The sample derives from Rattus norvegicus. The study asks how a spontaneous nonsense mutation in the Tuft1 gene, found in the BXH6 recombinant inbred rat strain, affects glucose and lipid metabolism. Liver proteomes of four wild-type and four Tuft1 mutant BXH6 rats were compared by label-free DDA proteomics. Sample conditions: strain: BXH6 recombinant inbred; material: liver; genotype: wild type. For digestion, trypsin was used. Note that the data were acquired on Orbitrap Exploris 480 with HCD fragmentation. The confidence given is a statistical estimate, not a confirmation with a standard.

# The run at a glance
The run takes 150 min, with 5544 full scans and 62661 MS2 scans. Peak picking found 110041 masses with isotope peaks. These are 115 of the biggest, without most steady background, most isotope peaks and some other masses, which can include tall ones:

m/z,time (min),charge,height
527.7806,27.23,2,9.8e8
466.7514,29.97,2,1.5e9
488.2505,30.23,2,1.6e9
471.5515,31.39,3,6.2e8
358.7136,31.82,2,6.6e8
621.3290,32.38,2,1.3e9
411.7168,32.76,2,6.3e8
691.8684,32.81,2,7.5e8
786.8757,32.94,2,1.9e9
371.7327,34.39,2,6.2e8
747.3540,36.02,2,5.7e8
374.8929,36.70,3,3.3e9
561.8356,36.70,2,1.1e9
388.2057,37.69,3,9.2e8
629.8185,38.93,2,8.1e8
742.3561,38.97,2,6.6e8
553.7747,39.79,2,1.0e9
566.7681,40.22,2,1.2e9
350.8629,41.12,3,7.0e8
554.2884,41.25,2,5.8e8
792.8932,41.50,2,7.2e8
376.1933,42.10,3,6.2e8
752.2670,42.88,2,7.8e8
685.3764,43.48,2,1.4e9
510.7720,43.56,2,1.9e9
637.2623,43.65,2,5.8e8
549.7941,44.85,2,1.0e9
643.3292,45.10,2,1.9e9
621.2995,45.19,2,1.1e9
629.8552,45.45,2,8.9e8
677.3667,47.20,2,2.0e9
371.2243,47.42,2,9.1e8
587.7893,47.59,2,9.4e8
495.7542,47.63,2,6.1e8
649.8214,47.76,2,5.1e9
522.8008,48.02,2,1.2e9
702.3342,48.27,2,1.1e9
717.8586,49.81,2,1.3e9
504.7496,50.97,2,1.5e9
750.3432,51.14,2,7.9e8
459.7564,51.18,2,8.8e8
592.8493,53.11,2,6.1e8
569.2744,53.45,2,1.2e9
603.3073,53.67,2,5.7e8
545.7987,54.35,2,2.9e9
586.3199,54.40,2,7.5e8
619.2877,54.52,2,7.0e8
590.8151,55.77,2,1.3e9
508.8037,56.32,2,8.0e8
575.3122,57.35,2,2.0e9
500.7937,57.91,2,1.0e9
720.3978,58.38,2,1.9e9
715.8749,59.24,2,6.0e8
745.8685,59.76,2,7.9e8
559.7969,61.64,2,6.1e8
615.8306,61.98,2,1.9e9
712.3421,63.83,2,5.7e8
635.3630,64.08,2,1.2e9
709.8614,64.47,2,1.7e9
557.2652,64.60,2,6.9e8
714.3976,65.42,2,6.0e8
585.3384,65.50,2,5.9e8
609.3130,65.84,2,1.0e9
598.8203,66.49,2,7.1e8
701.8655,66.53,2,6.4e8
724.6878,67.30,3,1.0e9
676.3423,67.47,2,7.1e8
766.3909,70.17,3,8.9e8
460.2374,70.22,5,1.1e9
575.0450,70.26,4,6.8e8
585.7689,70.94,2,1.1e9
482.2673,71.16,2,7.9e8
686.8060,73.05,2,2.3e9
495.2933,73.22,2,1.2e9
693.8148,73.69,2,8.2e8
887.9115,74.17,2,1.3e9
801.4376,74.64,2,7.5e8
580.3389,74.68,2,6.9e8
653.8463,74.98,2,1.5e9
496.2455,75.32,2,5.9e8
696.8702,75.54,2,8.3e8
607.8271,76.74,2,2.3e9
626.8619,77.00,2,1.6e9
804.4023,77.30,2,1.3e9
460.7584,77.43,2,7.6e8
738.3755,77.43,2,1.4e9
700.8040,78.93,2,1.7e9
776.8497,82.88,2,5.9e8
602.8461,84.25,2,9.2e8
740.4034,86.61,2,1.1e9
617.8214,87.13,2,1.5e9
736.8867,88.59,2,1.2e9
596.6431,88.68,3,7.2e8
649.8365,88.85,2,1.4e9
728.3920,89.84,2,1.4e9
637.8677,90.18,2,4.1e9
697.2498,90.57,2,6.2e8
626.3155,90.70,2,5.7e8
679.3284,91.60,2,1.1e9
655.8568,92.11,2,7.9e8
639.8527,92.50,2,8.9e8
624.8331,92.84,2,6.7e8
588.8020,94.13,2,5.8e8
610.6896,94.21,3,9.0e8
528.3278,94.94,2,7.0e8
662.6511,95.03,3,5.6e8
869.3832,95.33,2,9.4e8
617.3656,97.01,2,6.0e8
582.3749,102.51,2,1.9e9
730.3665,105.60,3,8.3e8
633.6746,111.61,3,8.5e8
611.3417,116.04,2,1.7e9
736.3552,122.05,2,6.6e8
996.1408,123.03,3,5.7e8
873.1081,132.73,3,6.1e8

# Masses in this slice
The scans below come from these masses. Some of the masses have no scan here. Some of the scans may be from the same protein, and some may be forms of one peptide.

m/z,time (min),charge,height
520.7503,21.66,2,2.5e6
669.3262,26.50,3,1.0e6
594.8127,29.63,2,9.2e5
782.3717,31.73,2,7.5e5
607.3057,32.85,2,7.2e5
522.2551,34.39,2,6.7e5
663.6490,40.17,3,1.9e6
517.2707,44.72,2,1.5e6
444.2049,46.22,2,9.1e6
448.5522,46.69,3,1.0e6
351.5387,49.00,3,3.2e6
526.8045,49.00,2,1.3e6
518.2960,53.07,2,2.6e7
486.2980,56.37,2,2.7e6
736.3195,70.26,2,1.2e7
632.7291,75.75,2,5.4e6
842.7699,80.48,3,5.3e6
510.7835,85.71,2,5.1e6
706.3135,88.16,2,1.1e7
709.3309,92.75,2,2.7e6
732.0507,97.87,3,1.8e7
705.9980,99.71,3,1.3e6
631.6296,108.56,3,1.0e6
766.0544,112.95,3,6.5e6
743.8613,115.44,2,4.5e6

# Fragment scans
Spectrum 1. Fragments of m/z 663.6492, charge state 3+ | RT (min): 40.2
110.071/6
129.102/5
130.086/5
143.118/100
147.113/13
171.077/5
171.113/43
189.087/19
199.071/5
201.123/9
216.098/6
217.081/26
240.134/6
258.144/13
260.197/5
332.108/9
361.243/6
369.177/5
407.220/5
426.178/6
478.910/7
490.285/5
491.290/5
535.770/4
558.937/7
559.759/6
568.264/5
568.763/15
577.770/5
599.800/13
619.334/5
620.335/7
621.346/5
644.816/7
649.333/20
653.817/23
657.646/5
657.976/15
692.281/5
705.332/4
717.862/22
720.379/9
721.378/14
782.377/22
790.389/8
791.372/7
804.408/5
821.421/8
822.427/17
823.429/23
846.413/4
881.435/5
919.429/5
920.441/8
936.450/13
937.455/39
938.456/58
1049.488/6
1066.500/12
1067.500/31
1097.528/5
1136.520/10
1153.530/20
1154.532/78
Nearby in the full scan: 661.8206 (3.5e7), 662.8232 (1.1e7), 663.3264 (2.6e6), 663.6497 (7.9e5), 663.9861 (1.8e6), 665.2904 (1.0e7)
Best candidate: [Gln->pyro-Glu]-QWQEHVQQEEQQRPR
Match confidence: 90%
Other candidates: none
Source protein: Intersectin-1 (Itsn1, Q9WVE9)
Labelled peaks: 407.22 [y6 2+] | 535.77 [y8 2+] | 599.80 [y9 2+] | 649.33 [y10 2+] | 717.86 [y11 2+] | 782.38 [y12 2+] | 846.41 [y13 2+] | 426.18 [b3] | 692.28 [b5] | 657.65 [parent-H2O 3+] | 657.98 [parent-NH3 3+] | 110.07 [immonium H]

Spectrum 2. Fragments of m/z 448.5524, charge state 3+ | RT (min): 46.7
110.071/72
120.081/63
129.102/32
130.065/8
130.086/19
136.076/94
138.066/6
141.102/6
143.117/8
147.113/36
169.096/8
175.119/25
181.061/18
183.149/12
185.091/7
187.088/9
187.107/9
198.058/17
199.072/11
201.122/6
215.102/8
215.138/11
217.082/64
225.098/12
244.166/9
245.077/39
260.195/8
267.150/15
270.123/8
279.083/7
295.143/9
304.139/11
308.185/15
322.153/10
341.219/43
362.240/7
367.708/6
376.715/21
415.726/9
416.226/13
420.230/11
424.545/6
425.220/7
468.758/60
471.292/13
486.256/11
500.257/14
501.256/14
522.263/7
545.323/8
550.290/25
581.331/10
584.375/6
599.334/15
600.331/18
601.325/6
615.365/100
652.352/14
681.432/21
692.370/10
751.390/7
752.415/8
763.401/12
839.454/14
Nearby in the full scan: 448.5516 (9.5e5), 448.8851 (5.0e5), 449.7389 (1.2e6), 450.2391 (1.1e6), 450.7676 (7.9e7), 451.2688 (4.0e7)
Best candidate: DEYPSHPMVLR
Match confidence: 99%
Other candidates: none
Source protein: hyaluronoglucosaminidase (Cemip2, A0A0G2JZA7)
Labelled peaks: 175.12 [y1] | 615.37 [y5] | 308.19 [y5 2+] | 376.72 [y6 2+] | 839.45 [y7] | 420.23 [y7 2+] | 468.76 [y8 2+] | 550.29 [y9 2+] | 245.08 [b2] | 217.08 [a2] | 185.09 [int PS] | 225.10 [int SH] | 304.14 [int PSH-H2O] | 322.15 [int PSH] | 110.07 [immonium H] | 136.08 [immonium Y]

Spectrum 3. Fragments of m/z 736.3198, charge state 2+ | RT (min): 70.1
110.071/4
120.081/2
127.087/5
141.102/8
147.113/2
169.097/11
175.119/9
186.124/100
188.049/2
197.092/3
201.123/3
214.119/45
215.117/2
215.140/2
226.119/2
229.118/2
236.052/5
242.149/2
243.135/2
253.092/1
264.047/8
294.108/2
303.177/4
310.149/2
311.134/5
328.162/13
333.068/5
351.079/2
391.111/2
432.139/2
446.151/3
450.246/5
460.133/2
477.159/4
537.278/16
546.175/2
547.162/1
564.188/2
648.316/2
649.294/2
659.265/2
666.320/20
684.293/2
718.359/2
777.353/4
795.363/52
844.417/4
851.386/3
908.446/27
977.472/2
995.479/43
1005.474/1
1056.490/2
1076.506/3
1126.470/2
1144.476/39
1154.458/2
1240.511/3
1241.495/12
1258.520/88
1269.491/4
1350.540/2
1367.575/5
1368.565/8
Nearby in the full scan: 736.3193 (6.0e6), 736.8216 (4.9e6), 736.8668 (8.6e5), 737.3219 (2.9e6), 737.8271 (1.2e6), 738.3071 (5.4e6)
Best candidate: NVNC[Methylthio]SIEESFQR
Match confidence: 99%
Other candidates: none
Source protein: Hydroxymethylglutaryl-CoA lyase, mitochondrial (Hmgcl, P97519)
Labelled peaks: 175.12 [y1] | 303.18 [y2] | 450.25 [y3] | 537.28 [y4] | 666.32 [y5] | 795.36 [y6] | 908.45 [y7] | 995.48 [y8] | 1144.48 [y9] | 1258.52 [y10] | 214.12 [b2] | 328.16 [b3] | 477.16 [b4] | 564.19 [b5] | 648.32 [y5-H2O] | 649.29 [y5-NH3] | 777.35 [y6-H2O] | 977.47 [y8-H2O] | 1126.47 [y9-H2O] | 1240.51 [y10-H2O] | 1241.50 [y10-NH3] | 197.09 [b2-NH3] | 310.15 [b3-H2O] | 311.13 [b3-NH3] | 460.13 [b4-NH3] | 546.18 [b5-H2O] | 547.16 [b5-NH3] | 659.27 [b6-H2O] | 186.12 [a2] | 201.12 [int SI] | 215.14 [int IE-CO] | 236.05 [int NC[Methylthio]-CO] | 243.14 [int IE] | 264.05 [int NC[Methylthio]] | 333.07 [int NC[Methylthio]S-H2O] | 351.08 [int NC[Methylthio]S] | 120.08 [immonium F]

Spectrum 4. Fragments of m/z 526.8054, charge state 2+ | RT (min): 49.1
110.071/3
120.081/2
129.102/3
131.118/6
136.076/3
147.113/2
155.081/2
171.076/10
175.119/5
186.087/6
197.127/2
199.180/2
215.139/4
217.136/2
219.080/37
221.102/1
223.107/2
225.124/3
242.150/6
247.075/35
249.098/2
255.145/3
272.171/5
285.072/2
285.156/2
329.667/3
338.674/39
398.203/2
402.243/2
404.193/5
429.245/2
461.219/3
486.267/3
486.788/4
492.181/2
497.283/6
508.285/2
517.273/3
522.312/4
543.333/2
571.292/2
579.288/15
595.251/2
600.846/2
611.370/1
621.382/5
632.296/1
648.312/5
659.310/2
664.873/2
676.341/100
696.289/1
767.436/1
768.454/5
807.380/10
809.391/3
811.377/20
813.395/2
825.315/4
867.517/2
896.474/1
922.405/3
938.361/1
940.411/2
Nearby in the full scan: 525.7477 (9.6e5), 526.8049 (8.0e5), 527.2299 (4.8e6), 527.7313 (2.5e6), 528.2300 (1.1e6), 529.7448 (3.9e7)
Best candidate: ANVFVHLPR
Match confidence: 90%
Other candidates: none
Source protein: Insulin-like growth factor-binding protein complex acid labile subunit (Igfals, P35859)
Labelled peaks: 175.12 [y1] | 272.17 [y2] | 522.31 [y4] | 621.38 [y5] | 768.45 [y6] | 867.52 [y7] | 186.09 [b2] | 285.16 [b3] | 255.15 [y2-NH3] | 110.07 [immonium H] | 120.08 [immonium F]

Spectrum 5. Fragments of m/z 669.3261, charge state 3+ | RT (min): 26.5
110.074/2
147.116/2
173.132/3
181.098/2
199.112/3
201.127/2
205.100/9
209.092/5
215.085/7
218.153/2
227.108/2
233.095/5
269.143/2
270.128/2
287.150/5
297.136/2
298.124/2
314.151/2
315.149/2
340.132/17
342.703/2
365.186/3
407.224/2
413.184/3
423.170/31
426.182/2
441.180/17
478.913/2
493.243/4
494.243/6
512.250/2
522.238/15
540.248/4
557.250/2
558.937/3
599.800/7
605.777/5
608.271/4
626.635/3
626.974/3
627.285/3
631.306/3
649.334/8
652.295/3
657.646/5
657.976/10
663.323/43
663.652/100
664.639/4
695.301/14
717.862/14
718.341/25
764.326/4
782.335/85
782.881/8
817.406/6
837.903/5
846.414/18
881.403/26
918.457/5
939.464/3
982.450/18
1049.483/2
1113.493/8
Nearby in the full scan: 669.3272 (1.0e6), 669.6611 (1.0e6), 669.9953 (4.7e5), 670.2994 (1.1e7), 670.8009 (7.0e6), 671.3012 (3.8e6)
Against scan 1, this peptide measures about 17.03 Da heavier. Shared peaks include scan 1's y6 2+, y9 2+, y10 2+, y11 2+ and y13 2+.
Best candidate: QWQEHVQQEEQQRPR
Match confidence: 99%
Other candidates: none
Source protein: Intersectin-1 (Itsn1, Q9WVE9)
Labelled peaks: 342.70 [y5 2+] | 407.22 [y6 2+] | 599.80 [y9 2+] | 649.33 [y10 2+] | 717.86 [y11 2+] | 846.41 [y13 2+] | 939.46 [y14 2+] | 315.15 [b2] | 837.90 [y13-NH3 2+] | 297.14 [b2-H2O] | 298.12 [b2-NH3] | 426.18 [b3-NH3] | 287.15 [a2] | 663.32 [parent-H2O 3+] | 663.65 [parent-NH3 3+] | 110.07 [immonium H]
Probably co-isolated: EPMTVSSDQM[Oxidation]AK, 2+, precursor 670.30. Ions: 218.15 [y2] | 365.19 [y3] | 493.24 [y4] | 608.27 [y5] | 695.30 [y6] | 782.34 [y7] | 881.40 [y8] | 982.45 [y9] | 1113.49 [y10]

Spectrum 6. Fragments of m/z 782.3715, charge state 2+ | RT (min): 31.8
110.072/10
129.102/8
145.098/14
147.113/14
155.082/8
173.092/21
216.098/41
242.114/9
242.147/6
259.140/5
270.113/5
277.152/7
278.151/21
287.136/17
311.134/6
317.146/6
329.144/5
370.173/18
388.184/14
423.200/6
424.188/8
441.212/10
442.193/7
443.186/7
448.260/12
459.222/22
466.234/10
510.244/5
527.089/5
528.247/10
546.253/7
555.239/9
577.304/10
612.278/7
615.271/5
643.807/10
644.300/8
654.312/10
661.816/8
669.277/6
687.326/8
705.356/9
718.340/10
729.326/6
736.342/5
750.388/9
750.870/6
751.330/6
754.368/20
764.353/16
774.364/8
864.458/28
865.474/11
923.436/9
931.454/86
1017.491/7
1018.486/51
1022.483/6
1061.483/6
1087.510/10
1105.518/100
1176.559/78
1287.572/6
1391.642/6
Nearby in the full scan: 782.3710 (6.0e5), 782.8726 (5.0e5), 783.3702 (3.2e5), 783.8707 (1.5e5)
Best candidate: ATSQASSPEQEAVMK
Match confidence: 99%
Other candidates: none
Source protein: Deoxynucleotidyltransferase, terminal, interacting protein 2 (Dnttip2, D3ZHM7)
Labelled peaks: 147.11 [y1] | 278.15 [y2] | 448.26 [y4] | 577.30 [y5] | 705.36 [y6] | 931.45 [y8] | 466.23 [y8 2+] | 1018.49 [y9] | 1105.52 [y10] | 1176.56 [y11] | 1391.64 [y13] | 173.09 [b2] | 388.18 [b4] | 459.22 [b5] | 546.25 [b6] | 129.10 [y1-H2O] | 1087.51 [y10-H2O] | 1287.57 [y12-NH3] | 643.81 [y12-H2O 2+] | 644.30 [y12-NH3 2+] | 687.33 [y13-H2O 2+] | 155.08 [b2-H2O] | 242.11 [b3-H2O] | 370.17 [b4-H2O] | 441.21 [b5-H2O] | 442.19 [b5-NH3] | 528.25 [b6-H2O] | 615.27 [b7-H2O] | 145.10 [a2] | 216.10 [int SQ] | 287.14 [int SQA] | 311.13 [int QEA-H2O] | 317.15 [int TSQ] | 329.14 [int QEA] | 555.24 [int PEQEA] | 654.31 [int PEQEAV]

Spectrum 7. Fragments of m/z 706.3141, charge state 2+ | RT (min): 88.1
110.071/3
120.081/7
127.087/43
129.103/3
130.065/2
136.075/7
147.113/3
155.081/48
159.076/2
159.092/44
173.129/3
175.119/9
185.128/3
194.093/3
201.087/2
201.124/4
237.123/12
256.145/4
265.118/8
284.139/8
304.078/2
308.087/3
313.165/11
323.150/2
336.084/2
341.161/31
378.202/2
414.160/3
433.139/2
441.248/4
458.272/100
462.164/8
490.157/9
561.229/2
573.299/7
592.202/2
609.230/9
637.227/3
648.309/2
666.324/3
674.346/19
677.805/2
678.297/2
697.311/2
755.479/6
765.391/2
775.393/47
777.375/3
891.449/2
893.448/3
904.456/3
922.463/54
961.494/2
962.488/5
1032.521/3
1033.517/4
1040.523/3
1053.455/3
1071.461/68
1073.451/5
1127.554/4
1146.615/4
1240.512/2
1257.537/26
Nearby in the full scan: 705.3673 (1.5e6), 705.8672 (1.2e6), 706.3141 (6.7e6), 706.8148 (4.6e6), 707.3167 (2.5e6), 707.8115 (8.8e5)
Best candidate: GPWC[Methylthio]FTTDPSVR
Match confidence: 99%
Other candidates: none
Source protein: Plasminogen (Plg, Q01177)
Labelled peaks: 175.12 [y1] | 458.27 [y4] | 573.30 [y5] | 674.35 [y6] | 775.39 [y7] | 922.46 [y8] | 1071.46 [y9] | 1257.54 [y10] | 677.81 [y11 2+] | 155.08 [b2] | 341.16 [b3] | 490.16 [b4] | 637.23 [b5] | 441.25 [y4-NH3] | 904.46 [y8-H2O] | 1053.46 [y9-H2O] | 1240.51 [y10-NH3] | 323.15 [b3-H2O] | 127.09 [a2] | 313.17 [a3] | 462.16 [a4] | 609.23 [a5] | 697.31 [parent-H2O 2+] | 256.15 [int PW-CO] | 284.14 [int PW] | 308.09 [int WC[Methylthio]-CO] | 336.08 [int WC[Methylthio]] | 433.14 [int PWC[Methylthio]] | 120.08 [immonium F] | 159.09 [immonium W]

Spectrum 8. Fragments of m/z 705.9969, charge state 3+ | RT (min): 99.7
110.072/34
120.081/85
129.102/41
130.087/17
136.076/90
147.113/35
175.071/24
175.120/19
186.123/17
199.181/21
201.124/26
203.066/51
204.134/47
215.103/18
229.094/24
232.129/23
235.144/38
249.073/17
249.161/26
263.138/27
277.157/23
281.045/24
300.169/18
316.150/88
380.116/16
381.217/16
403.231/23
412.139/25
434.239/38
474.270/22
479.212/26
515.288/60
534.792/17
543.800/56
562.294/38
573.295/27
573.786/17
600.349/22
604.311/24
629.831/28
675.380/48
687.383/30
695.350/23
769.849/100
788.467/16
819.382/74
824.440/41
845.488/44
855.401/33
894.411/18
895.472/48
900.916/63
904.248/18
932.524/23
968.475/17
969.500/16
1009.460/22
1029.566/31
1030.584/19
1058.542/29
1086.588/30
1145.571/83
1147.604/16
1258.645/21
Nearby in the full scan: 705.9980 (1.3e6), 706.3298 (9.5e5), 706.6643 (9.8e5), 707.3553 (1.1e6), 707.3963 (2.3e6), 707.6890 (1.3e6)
Best candidate: SDIYVC[Methylthio]MISYAHNVAAQGK
Match confidence: 99%
Other candidates: none
Source protein: Rab GDP dissociation inhibitor alpha (Gdi1, P50398)
Labelled peaks: 147.11 [y1] | 204.13 [y2] | 403.23 [y4] | 474.27 [y5] | 687.38 [y7] | 824.44 [y8] | 895.47 [y9] | 1058.54 [y10] | 1145.57 [y11] | 573.30 [y11 2+] | 1258.65 [y12] | 629.83 [y12 2+] | 695.35 [y13 2+] | 769.85 [y14 2+] | 819.38 [y15 2+] | 900.92 [y16 2+] | 203.07 [b2] | 316.15 [b3] | 479.21 [b4] | 129.10 [y1-H2O] | 130.09 [y1-NH3] | 186.12 [y2-H2O] | 175.07 [a2] | 201.12 [int IS] | 235.14 [int YV-CO] | 249.07 [int VC[Methylthio]] | 249.16 [int IY-CO] | 263.14 [int YV] | 277.16 [int IY] | 281.05 [int C[Methylthio]M] | 380.12 [int VC[Methylthio]M] | 412.14 [int YVC[Methylthio]] | 110.07 [immonium H] | 136.08 [immonium Y]

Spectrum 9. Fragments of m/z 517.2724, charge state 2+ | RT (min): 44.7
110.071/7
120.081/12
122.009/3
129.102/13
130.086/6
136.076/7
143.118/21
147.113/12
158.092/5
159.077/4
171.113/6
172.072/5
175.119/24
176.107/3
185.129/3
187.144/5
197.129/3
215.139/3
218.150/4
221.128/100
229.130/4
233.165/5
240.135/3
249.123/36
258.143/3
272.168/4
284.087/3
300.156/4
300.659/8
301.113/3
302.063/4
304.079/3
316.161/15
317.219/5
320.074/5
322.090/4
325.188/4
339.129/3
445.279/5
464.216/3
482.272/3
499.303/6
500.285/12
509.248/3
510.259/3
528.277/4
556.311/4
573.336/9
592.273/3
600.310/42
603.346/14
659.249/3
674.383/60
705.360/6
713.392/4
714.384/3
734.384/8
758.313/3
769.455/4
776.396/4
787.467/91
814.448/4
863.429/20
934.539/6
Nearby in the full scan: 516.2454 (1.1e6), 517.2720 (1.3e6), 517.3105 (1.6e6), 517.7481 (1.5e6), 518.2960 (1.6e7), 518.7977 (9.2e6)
Best candidate: GISALQGEMK
Match confidence: 90%
Other candidates: none
Source protein: Conserved oligomeric Golgi complex subunit 1 (Cog1, A0A8I6AFV4)
Labelled peaks: 147.11 [y1] | 464.22 [y4] | 592.27 [y5] | 705.36 [y6] | 776.40 [y7] | 863.43 [y8] | 171.11 [b2] | 258.14 [b3] | 129.10 [y1-H2O] | 130.09 [y1-NH3] | 240.14 [b3-H2O] | 143.12 [a2]

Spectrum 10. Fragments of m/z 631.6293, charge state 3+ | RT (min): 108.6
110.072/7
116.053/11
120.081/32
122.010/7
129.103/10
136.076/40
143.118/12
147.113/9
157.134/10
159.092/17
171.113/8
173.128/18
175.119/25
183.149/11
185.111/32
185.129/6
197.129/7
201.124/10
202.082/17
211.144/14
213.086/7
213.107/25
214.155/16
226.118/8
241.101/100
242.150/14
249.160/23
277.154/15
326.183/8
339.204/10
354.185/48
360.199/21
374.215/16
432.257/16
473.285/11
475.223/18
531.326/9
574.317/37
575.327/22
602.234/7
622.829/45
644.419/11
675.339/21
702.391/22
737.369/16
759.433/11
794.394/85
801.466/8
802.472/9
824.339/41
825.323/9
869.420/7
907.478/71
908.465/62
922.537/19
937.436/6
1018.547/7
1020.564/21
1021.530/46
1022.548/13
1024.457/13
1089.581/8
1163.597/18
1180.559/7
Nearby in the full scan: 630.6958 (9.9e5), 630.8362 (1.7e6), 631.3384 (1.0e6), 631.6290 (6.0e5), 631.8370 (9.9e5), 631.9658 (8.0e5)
Best candidate: SNPDLWGVSLC[Methylthio]TVDGQR
Match confidence: 90%
Other candidates: none
Source protein: Glutaminase liver isoform, mitochondrial (Gls2, P28492)
Labelled peaks: 175.12 [y1] | 360.20 [y3] | 475.22 [y4] | 675.34 [y6] | 824.34 [y7] | 937.44 [y8] | 1024.46 [y9] | 1180.56 [y11] | 202.08 [b2] | 869.42 [b8] | 159.09 [immonium W]

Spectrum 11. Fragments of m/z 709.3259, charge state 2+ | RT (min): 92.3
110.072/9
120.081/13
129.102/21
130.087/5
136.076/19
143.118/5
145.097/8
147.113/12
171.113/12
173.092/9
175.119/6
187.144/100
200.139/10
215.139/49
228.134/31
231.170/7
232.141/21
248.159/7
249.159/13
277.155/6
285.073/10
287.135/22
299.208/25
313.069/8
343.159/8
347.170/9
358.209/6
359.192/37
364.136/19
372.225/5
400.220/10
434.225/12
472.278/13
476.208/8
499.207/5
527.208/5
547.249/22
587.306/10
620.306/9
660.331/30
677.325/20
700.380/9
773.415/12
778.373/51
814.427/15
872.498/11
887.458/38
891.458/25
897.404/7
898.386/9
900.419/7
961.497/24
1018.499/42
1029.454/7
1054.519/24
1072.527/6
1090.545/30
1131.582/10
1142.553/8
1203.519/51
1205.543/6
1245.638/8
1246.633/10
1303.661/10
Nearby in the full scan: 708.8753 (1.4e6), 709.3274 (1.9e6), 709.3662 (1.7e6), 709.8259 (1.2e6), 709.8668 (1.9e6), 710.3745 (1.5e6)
Best candidate: TLC[Methylthio]YITGWGETK
Match confidence: 99%
Other candidates: none
Source protein: Plasminogen (Plg, Q01177)
Labelled peaks: 147.11 [y1] | 248.16 [y2] | 434.23 [y4] | 620.31 [y5] | 677.33 [y6] | 778.37 [y7] | 891.46 [y8] | 1054.52 [y9] | 1203.52 [y10] | 215.14 [b2] | 364.14 [b3] | 129.10 [y1-H2O] | 130.09 [y1-NH3] | 359.19 [y3-H2O] | 187.14 [a2] | 249.16 [int YI-CO] | 277.16 [int YI] | 285.07 [int C[Methylthio]Y-CO] | 313.07 [int C[Methylthio]Y] | 136.08 [immonium Y]

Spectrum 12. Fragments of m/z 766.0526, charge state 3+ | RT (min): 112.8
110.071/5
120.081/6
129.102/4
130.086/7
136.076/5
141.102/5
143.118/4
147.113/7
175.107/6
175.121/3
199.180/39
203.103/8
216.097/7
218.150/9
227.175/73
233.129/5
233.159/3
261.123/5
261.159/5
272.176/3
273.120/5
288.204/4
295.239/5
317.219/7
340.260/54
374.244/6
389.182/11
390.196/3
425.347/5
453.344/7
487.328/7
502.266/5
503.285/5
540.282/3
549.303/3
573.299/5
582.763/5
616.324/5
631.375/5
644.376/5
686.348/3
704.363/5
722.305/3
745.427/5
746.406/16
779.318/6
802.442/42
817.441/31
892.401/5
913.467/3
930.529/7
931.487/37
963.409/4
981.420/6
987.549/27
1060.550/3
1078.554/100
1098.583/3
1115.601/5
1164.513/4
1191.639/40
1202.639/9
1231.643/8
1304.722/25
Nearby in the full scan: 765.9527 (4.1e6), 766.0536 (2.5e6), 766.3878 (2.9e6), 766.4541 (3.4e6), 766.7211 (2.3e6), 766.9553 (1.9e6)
Best candidate: TTPYQIAC[Methylthio]GISQGLADNTVVAK
Match confidence: 99%
Other candidates: none
Source protein: Threonine--tRNA ligase 1, cytoplasmic (Tars1, Q5XHY5)
Labelled peaks: 147.11 [y1] | 218.15 [y2] | 317.22 [y3] | 631.38 [y6] | 746.41 [y7] | 817.44 [y8] | 930.53 [y9] | 987.55 [y10] | 1115.60 [y11] | 1202.64 [y12] | 203.10 [b2] | 704.36 [b6] | 981.42 [b9] | 129.10 [y1-H2O] | 130.09 [y1-NH3] | 1098.58 [y11-NH3] | 549.30 [y11-H2O 2+] | 686.35 [b6-H2O] | 963.41 [b9-H2O] | 1164.51 [b11-NH3] | 175.11 [a2] | 273.12 [int SQG] | 389.18 [int PYQ] | 502.27 [int PYQI] | 722.31 [int PYQIAC[Methylthio]] | 136.08 [immonium Y]
Probably co-isolated: ILLIFEGTNEILR, 2+, precursor 765.95. Ions: 175.12 [y1] | 227.18 [b2] | 288.20 [y2] | 340.26 [b3] | 453.34 [b4] | 644.38 [y5] | 802.44 [y7] | 931.49 [y8] | 1078.55 [y9] | 1191.64 [y10] | 1304.72 [y11]

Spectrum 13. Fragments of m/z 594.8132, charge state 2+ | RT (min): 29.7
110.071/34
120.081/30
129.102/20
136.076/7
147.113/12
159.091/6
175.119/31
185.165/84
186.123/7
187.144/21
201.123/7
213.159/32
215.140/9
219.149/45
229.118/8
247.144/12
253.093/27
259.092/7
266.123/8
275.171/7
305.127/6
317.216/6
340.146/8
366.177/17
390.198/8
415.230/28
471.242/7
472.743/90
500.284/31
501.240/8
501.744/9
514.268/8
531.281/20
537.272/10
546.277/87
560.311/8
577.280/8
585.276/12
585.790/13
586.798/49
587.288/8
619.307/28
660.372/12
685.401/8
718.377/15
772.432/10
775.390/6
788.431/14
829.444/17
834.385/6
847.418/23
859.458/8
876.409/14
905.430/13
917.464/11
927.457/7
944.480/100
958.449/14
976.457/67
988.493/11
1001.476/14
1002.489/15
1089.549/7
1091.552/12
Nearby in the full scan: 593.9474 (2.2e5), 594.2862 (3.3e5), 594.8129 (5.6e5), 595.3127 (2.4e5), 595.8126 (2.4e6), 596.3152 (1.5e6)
Best candidate: VIEEVTQDQK
Match confidence: 99%
Other candidates: none
Source protein: Conserved oligomeric Golgi complex subunit 1 (Cog1, A0A8I6AFV4)
Labelled peaks: 147.11 [y1] | 275.17 [y2] | 390.20 [y3] | 619.31 [y5] | 718.38 [y6] | 847.42 [y7] | 976.46 [y8] | 1089.55 [y9] | 213.16 [b2] | 471.24 [b4] | 129.10 [y1-H2O] | 501.24 [y4-NH3] | 958.45 [y8-H2O] | 185.17 [a2]

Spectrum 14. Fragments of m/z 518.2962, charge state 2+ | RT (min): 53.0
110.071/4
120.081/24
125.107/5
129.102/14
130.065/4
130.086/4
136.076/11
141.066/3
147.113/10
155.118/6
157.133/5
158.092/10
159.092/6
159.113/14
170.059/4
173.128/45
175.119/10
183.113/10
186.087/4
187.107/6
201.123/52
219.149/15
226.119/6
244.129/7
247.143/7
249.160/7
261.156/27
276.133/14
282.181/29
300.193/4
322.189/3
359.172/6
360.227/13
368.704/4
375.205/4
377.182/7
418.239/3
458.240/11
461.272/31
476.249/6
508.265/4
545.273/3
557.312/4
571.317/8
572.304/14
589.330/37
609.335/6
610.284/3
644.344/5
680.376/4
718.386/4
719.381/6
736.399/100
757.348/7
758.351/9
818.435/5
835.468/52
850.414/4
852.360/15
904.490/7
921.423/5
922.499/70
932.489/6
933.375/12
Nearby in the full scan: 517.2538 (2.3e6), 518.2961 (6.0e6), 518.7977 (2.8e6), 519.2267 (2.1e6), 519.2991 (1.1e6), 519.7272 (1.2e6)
Best candidate: LSVFQTVNK
Match confidence: 99%
Other candidates: none
Source protein: Monocarboxylate transporter 1 (Slc16a1, P53987)
Labelled peaks: 147.11 [y1] | 261.16 [y2] | 360.23 [y3] | 461.27 [y4] | 589.33 [y5] | 736.40 [y6] | 368.70 [y6 2+] | 835.47 [y7] | 418.24 [y7 2+] | 922.50 [y8] | 201.12 [b2] | 300.19 [b3] | 129.10 [y1-H2O] | 130.09 [y1-NH3] | 244.13 [y2-NH3] | 571.32 [y5-H2O] | 572.30 [y5-NH3] | 718.39 [y6-H2O] | 818.44 [y7-NH3] | 904.49 [y8-H2O] | 183.11 [b2-H2O] | 282.18 [b3-H2O] | 557.31 [b5-H2O] | 173.13 [a2] | 159.11 [int SV-CO] | 187.11 [int SV] | 219.15 [int VF-CO] | 247.14 [int VF] | 276.13 [int FQ] | 359.17 [int FQT-H2O] | 375.21 [int VFQ] | 377.18 [int FQT] | 476.25 [int VFQT] | 120.08 [immonium F]

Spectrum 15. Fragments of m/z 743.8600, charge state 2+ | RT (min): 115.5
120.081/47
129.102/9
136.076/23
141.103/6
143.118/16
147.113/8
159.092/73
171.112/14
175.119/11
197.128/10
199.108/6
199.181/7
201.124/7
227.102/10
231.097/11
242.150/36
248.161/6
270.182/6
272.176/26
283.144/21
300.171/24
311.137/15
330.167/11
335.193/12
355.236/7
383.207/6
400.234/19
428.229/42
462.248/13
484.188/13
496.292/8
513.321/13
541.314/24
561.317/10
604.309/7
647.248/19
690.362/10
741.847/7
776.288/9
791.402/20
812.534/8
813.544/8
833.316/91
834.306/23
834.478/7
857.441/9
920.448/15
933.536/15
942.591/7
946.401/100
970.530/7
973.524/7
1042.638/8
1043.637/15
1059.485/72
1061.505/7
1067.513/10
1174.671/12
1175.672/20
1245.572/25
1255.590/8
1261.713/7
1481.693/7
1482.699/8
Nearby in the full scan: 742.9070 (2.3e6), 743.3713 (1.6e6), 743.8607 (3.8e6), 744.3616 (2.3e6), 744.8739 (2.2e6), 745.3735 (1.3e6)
Best candidate: GALWILGEYC[Methylthio]STK
Match confidence: 99%
Other candidates: none
Source protein: Coatomer subunit beta (Copb1, P23514)
Labelled peaks: 147.11 [y1] | 248.16 [y2] | 335.19 [y3] | 484.19 [y4] | 647.25 [y5] | 776.29 [y6] | 833.32 [y7] | 946.40 [y8] | 1059.49 [y9] | 1245.57 [y10] | 242.15 [b3] | 428.23 [b4] | 541.31 [b5] | 129.10 [y1-H2O] | 400.23 [a4] | 513.32 [a5] | 143.12 [int LG-CO] | 171.11 [int LG] | 272.18 [int LW-CO] | 300.17 [int LW] | 136.08 [immonium Y] | 159.09 [immonium W]

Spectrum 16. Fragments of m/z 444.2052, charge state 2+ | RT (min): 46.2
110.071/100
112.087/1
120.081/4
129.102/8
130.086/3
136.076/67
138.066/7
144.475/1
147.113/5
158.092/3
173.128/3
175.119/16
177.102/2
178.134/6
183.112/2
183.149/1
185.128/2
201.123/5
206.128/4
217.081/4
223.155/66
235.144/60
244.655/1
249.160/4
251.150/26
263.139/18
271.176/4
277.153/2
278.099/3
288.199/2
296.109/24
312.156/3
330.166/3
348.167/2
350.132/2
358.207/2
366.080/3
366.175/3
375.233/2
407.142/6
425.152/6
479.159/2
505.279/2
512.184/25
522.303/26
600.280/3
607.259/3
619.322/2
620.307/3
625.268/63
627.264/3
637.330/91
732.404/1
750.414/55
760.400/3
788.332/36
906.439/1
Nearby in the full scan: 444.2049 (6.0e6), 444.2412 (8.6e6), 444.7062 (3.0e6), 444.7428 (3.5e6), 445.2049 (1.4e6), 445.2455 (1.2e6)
Best candidate: VYLSEC[Methylthio]K
Match confidence: 99%
Other candidates: none
Source protein: Plasminogen (Plg, Q01177)
Labelled peaks: 147.11 [y1] | 296.11 [y2] | 425.15 [y3] | 512.18 [y4] | 625.27 [y5] | 788.33 [y6] | 263.14 [b2] | 129.10 [y1-H2O] | 130.09 [y1-NH3] | 278.10 [y2-H2O] | 407.14 [y3-H2O] | 607.26 [y5-H2O] | 235.14 [a2] | 312.16 [int LSE-H2O] | 330.17 [int LSE] | 366.08 [int SEC[Methylthio]] | 136.08 [immonium Y]

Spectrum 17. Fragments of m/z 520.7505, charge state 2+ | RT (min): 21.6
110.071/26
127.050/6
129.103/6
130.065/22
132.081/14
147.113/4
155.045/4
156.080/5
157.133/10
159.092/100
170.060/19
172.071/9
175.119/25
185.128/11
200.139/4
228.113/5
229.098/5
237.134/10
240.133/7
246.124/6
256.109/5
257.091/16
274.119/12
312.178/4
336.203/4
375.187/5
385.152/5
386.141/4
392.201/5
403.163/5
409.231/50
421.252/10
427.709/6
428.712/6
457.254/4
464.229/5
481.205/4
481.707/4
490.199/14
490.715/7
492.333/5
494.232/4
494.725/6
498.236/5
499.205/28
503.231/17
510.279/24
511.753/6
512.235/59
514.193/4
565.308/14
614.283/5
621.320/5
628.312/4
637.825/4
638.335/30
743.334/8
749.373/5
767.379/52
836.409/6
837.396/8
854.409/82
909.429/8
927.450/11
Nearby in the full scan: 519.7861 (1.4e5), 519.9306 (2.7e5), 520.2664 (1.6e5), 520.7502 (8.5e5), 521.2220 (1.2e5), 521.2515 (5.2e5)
Best candidate: WSEQTPHR
Match confidence: 99%
Other candidates: none
Source protein: Plasminogen (Plg, Q01177)
Labelled peaks: 175.12 [y1] | 312.18 [y2] | 409.23 [y3] | 510.28 [y4] | 638.34 [y5] | 767.38 [y6] | 854.41 [y7] | 427.71 [y7 2+] | 274.12 [b2] | 403.16 [b3] | 392.20 [y3-NH3] | 749.37 [y6-H2O] | 375.19 [y6-H2O 2+] | 836.41 [y7-H2O] | 256.11 [b2-H2O] | 385.15 [b3-H2O] | 514.19 [b4-NH3] | 246.12 [a2] | 512.24 [parent-NH3 2+] | 464.23 [int QTPH] | 110.07 [immonium H] | 159.09 [immonium W]

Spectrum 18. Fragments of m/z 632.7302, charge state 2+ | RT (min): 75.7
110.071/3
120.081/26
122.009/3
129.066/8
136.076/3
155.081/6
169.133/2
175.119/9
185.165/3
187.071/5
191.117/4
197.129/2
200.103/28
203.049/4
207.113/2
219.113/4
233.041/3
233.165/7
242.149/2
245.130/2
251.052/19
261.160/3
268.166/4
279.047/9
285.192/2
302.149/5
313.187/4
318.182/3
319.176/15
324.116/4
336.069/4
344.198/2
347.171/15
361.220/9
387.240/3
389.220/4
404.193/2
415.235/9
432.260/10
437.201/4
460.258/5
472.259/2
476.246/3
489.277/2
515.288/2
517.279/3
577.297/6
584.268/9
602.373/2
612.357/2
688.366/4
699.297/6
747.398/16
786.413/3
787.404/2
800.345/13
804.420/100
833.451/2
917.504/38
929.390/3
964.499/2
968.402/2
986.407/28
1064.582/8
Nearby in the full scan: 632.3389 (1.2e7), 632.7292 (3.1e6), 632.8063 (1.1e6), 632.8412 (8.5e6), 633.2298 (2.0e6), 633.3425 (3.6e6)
Best candidate: C[Methylthio]EGETDFIC[Methylthio]R
Match confidence: 99%
Other candidates: none
Source protein: Plasminogen (Plg, Q01177)
Labelled peaks: 175.12 [y1] | 324.12 [y2] | 437.20 [y3] | 584.27 [y4] | 699.30 [y5] | 800.35 [y6] | 929.39 [y7] | 986.41 [y8] | 279.05 [b2] | 336.07 [b3] | 968.40 [y8-H2O] | 122.01 [a1] | 251.05 [a2] | 120.08 [immonium F]
Probably co-isolated: GAAFLGLGTDSVR, 2+, precursor 632.34. Ions: 129.07 [b2] | 200.10 [b3] | 347.17 [b4] | 361.22 [y3] | 460.26 [b5] | 476.25 [y4] | 517.28 [b6] | 577.30 [y5] | 747.40 [y7] | 804.42 [y8] | 917.50 [y9] | 1064.58 [y10]

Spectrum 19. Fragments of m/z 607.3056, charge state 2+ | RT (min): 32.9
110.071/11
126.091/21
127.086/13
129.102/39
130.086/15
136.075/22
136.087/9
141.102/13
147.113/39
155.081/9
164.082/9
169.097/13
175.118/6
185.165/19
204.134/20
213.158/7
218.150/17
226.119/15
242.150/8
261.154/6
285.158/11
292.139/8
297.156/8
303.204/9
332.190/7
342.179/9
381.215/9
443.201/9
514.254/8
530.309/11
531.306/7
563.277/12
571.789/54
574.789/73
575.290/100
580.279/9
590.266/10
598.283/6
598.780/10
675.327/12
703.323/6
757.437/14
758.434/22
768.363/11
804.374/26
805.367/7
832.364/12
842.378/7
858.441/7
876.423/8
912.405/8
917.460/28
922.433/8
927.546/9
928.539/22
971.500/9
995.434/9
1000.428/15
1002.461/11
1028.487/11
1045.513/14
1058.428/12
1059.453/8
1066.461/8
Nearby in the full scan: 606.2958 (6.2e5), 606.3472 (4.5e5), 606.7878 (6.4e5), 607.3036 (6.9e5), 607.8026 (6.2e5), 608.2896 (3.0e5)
Best candidate: APQLEQEDVGK
Match confidence: 99%
Other candidates: none
Source protein: TATA element modulatory factor 1 (Tmf1, A0A0G2JZ48)
Labelled peaks: 147.11 [y1] | 204.13 [y2] | 303.20 [y3] | 675.33 [y6] | 804.37 [y7] | 917.46 [y8] | 1045.51 [y9] | 571.79 [y10 2+] | 169.10 [b2] | 297.16 [b3] | 129.10 [y1-H2O] | 130.09 [y1-NH3] | 1028.49 [y9-NH3] | 514.25 [y9-H2O 2+] | 563.28 [y10-NH3 2+] | 141.10 [a2]

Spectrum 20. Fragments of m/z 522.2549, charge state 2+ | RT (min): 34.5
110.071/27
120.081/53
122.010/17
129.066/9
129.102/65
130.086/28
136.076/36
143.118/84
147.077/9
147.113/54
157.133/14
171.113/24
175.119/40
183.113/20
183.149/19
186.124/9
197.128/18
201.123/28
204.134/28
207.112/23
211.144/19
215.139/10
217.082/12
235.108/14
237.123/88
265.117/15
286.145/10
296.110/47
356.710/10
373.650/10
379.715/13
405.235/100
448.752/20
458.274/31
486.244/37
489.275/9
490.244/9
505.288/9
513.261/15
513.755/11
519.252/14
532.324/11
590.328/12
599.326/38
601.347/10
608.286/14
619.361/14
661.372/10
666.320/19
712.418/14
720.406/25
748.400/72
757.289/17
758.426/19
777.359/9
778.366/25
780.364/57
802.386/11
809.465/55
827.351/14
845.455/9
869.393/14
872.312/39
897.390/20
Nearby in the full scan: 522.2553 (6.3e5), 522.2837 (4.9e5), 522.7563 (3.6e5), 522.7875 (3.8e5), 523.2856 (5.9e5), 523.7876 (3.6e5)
Best candidate: RVYLSEC[Methylthio]K
Match confidence: 98%
Other candidates: none
Source protein: Plasminogen (Plg, Q01177)
Labelled peaks: 147.11 [y1] | 296.11 [y2] | 532.32 [b4] | 619.36 [b5] | 748.40 [b6] | 897.39 [b7] | 129.10 [y1-H2O] | 130.09 [y1-NH3] | 869.39 [y7-H2O] | 601.35 [b5-H2O] | 720.41 [a6] | 136.08 [immonium Y]

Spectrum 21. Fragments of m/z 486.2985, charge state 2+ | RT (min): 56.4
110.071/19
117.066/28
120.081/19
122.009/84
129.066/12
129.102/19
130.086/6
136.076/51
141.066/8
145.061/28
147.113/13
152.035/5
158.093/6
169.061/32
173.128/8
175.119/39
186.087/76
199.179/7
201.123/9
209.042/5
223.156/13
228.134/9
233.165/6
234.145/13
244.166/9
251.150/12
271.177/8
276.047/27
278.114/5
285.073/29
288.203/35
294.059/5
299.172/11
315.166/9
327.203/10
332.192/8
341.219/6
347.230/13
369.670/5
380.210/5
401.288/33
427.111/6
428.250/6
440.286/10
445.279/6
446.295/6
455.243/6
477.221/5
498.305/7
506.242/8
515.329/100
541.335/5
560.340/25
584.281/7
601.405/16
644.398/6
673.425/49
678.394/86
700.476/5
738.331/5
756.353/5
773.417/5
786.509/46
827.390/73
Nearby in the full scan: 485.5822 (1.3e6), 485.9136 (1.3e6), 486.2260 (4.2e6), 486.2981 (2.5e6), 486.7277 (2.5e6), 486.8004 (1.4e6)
Best candidate: GQIINVLSK
Match confidence: 99%
Other candidates: none
Source protein: Intersectin-1 (Itsn1, Q9WVE9)
Labelled peaks: 147.11 [y1] | 234.15 [y2] | 347.23 [y3] | 446.30 [y4] | 560.34 [y5] | 673.43 [y6] | 786.51 [y7] | 186.09 [b2] | 299.17 [b3] | 129.10 [y1-H2O] | 130.09 [y1-NH3] | 169.06 [b2-NH3] | 158.09 [a2] | 271.18 [a3] | 327.20 [int INV] | 341.22 [int IIN] | 440.29 [int IINV]

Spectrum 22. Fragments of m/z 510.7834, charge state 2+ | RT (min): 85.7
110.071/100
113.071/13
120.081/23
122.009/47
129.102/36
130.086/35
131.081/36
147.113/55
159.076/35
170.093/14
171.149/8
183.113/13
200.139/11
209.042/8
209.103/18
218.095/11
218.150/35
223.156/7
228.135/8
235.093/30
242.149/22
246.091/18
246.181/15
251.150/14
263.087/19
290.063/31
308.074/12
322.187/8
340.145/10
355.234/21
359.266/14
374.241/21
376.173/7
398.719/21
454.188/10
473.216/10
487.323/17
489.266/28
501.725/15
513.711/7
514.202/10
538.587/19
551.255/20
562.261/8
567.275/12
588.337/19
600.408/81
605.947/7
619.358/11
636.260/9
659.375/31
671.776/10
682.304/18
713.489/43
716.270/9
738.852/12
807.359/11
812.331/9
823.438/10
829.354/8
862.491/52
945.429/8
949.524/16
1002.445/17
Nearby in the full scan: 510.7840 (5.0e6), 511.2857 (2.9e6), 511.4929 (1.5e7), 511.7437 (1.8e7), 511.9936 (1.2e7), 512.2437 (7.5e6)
Best candidate: ASC[Methylthio]ILQLVK
Match confidence: 99%
Other candidates: none
Source protein: AP-3 complex subunit delta-1 (Ap3d1, F7F0K5)
Labelled peaks: 147.11 [y1] | 246.18 [y2] | 359.27 [y3] | 487.32 [y4] | 600.41 [y5] | 713.49 [y6] | 862.49 [y7] | 949.52 [y8] | 159.08 [b2] | 308.07 [b3] | 129.10 [y1-H2O] | 130.09 [y1-NH3] | 290.06 [b3-H2O] | 131.08 [a2] | 355.23 [int ILQ] | 376.17 [int C[Methylthio]IL]

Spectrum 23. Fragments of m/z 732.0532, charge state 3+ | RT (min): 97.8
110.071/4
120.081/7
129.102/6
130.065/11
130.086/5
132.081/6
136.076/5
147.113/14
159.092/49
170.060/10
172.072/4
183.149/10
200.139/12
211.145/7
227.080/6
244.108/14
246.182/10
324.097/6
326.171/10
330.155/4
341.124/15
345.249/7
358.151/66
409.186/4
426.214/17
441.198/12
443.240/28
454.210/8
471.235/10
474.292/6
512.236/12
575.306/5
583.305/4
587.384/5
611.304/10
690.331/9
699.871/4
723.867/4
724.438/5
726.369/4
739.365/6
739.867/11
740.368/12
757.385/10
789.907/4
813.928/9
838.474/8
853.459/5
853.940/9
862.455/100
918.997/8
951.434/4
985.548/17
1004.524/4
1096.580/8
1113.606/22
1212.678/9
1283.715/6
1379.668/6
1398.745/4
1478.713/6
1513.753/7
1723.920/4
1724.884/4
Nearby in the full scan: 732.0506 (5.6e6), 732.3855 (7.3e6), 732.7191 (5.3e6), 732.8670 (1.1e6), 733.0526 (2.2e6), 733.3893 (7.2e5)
Best candidate: WGNIPLDDAVQFNHLEVVK
Match confidence: 99%
Other candidates: none
Source protein: Glutaminase liver isoform, mitochondrial (Gls2, P28492)
Labelled peaks: 147.11 [y1] | 246.18 [y2] | 345.25 [y3] | 474.29 [y4] | 724.44 [y6] | 838.47 [y7] | 985.55 [y8] | 1113.61 [y9] | 1212.68 [y10] | 1283.72 [y11] | 1398.75 [y12] | 699.87 [y12 2+] | 1513.75 [y13] | 757.39 [y13 2+] | 813.93 [y14 2+] | 862.46 [y15 2+] | 919.00 [y16 2+] | 1004.52 [y18 2+] | 244.11 [b2] | 358.15 [b3] | 471.24 [b4] | 129.10 [y1-H2O] | 130.09 [y1-NH3] | 1096.58 [y9-NH3] | 853.94 [y15-NH3 2+] | 341.12 [b3-NH3] | 454.21 [b4-NH3] | 330.16 [a3] | 443.24 [a4] | 726.37 [parent-NH3 3+] | 172.07 [int GN] | 183.15 [int IP-CO] | 211.15 [int IP] | 326.17 [int PLD] | 441.20 [int PLDD] | 512.24 [int PLDDA] | 611.30 [int PLDDAV] | 110.07 [immonium H] | 120.08 [immonium F] | 159.09 [immonium W]

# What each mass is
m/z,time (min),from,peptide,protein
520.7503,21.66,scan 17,WSEQTPHR,Plg
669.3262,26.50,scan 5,QWQEHVQQEEQQRPR,Itsn1
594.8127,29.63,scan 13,VIEEVTQDQK,Cog1
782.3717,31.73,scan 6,ATSQASSPEQEAVMK,Dnttip2
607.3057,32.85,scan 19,APQLEQEDVGK,Tmf1
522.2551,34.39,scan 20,RVYLSEC[Methylthio]K,Plg
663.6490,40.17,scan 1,[Gln->pyro-Glu]-QWQEHVQQEEQQRPR,Itsn1
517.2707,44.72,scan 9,GISALQGEMK,Cog1
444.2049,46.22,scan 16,VYLSEC[Methylthio]K,Plg
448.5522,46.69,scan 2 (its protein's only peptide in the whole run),DEYPSHPMVLR,Cemip2 (rests on one peptide)
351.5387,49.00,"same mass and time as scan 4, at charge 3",ANVFVHLPR,Igfals
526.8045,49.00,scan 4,ANVFVHLPR,Igfals
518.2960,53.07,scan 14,LSVFQTVNK,Slc16a1
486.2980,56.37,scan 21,GQIINVLSK,Itsn1
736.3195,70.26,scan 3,NVNC[Methylthio]SIEESFQR,Hmgcl
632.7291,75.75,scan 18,C[Methylthio]EGETDFIC[Methylthio]R,Plg
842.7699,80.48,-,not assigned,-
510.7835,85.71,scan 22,ASC[Methylthio]ILQLVK,Ap3d1
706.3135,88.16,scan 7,GPWC[Methylthio]FTTDPSVR,Plg
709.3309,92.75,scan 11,TLC[Methylthio]YITGWGETK,Plg
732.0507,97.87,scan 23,WGNIPLDDAVQFNHLEVVK,Gls2
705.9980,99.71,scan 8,SDIYVC[Methylthio]MISYAHNVAAQGK,Gdi1
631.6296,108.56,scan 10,SNPDLWGVSLC[Methylthio]TVDGQR,Gls2
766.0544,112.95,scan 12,TTPYQIAC[Methylthio]GISQGLADNTVVAK,Tars1
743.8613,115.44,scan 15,GALWILGEYC[Methylthio]STK,Copb1

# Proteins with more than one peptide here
- Scans 1, 5 and 21: 2 peptides of Intersectin-1 (Itsn1, Q9WVE9). These scans cover residues 658-672 and 1171-1179 of its 1713 residues.
- Scans 7, 11, 16, 17, 18 and 20: 6 peptides of Plasminogen (Plg, Q01177). These scans cover residues 53-62, 97-104, 299-306, 434-445 and 699-710 of its 812 residues.
- Scans 9 and 13: 2 peptides of Conserved oligomeric Golgi complex subunit 1 (Cog1, A0A8I6AFV4). These scans cover residues 328-337 and 611-620 of its 1002 residues.
- Scans 10 and 23: 2 peptides of Glutaminase liver isoform, mitochondrial (Gls2, P28492). These scans cover residues 189-205 and 552-570 of its 602 residues.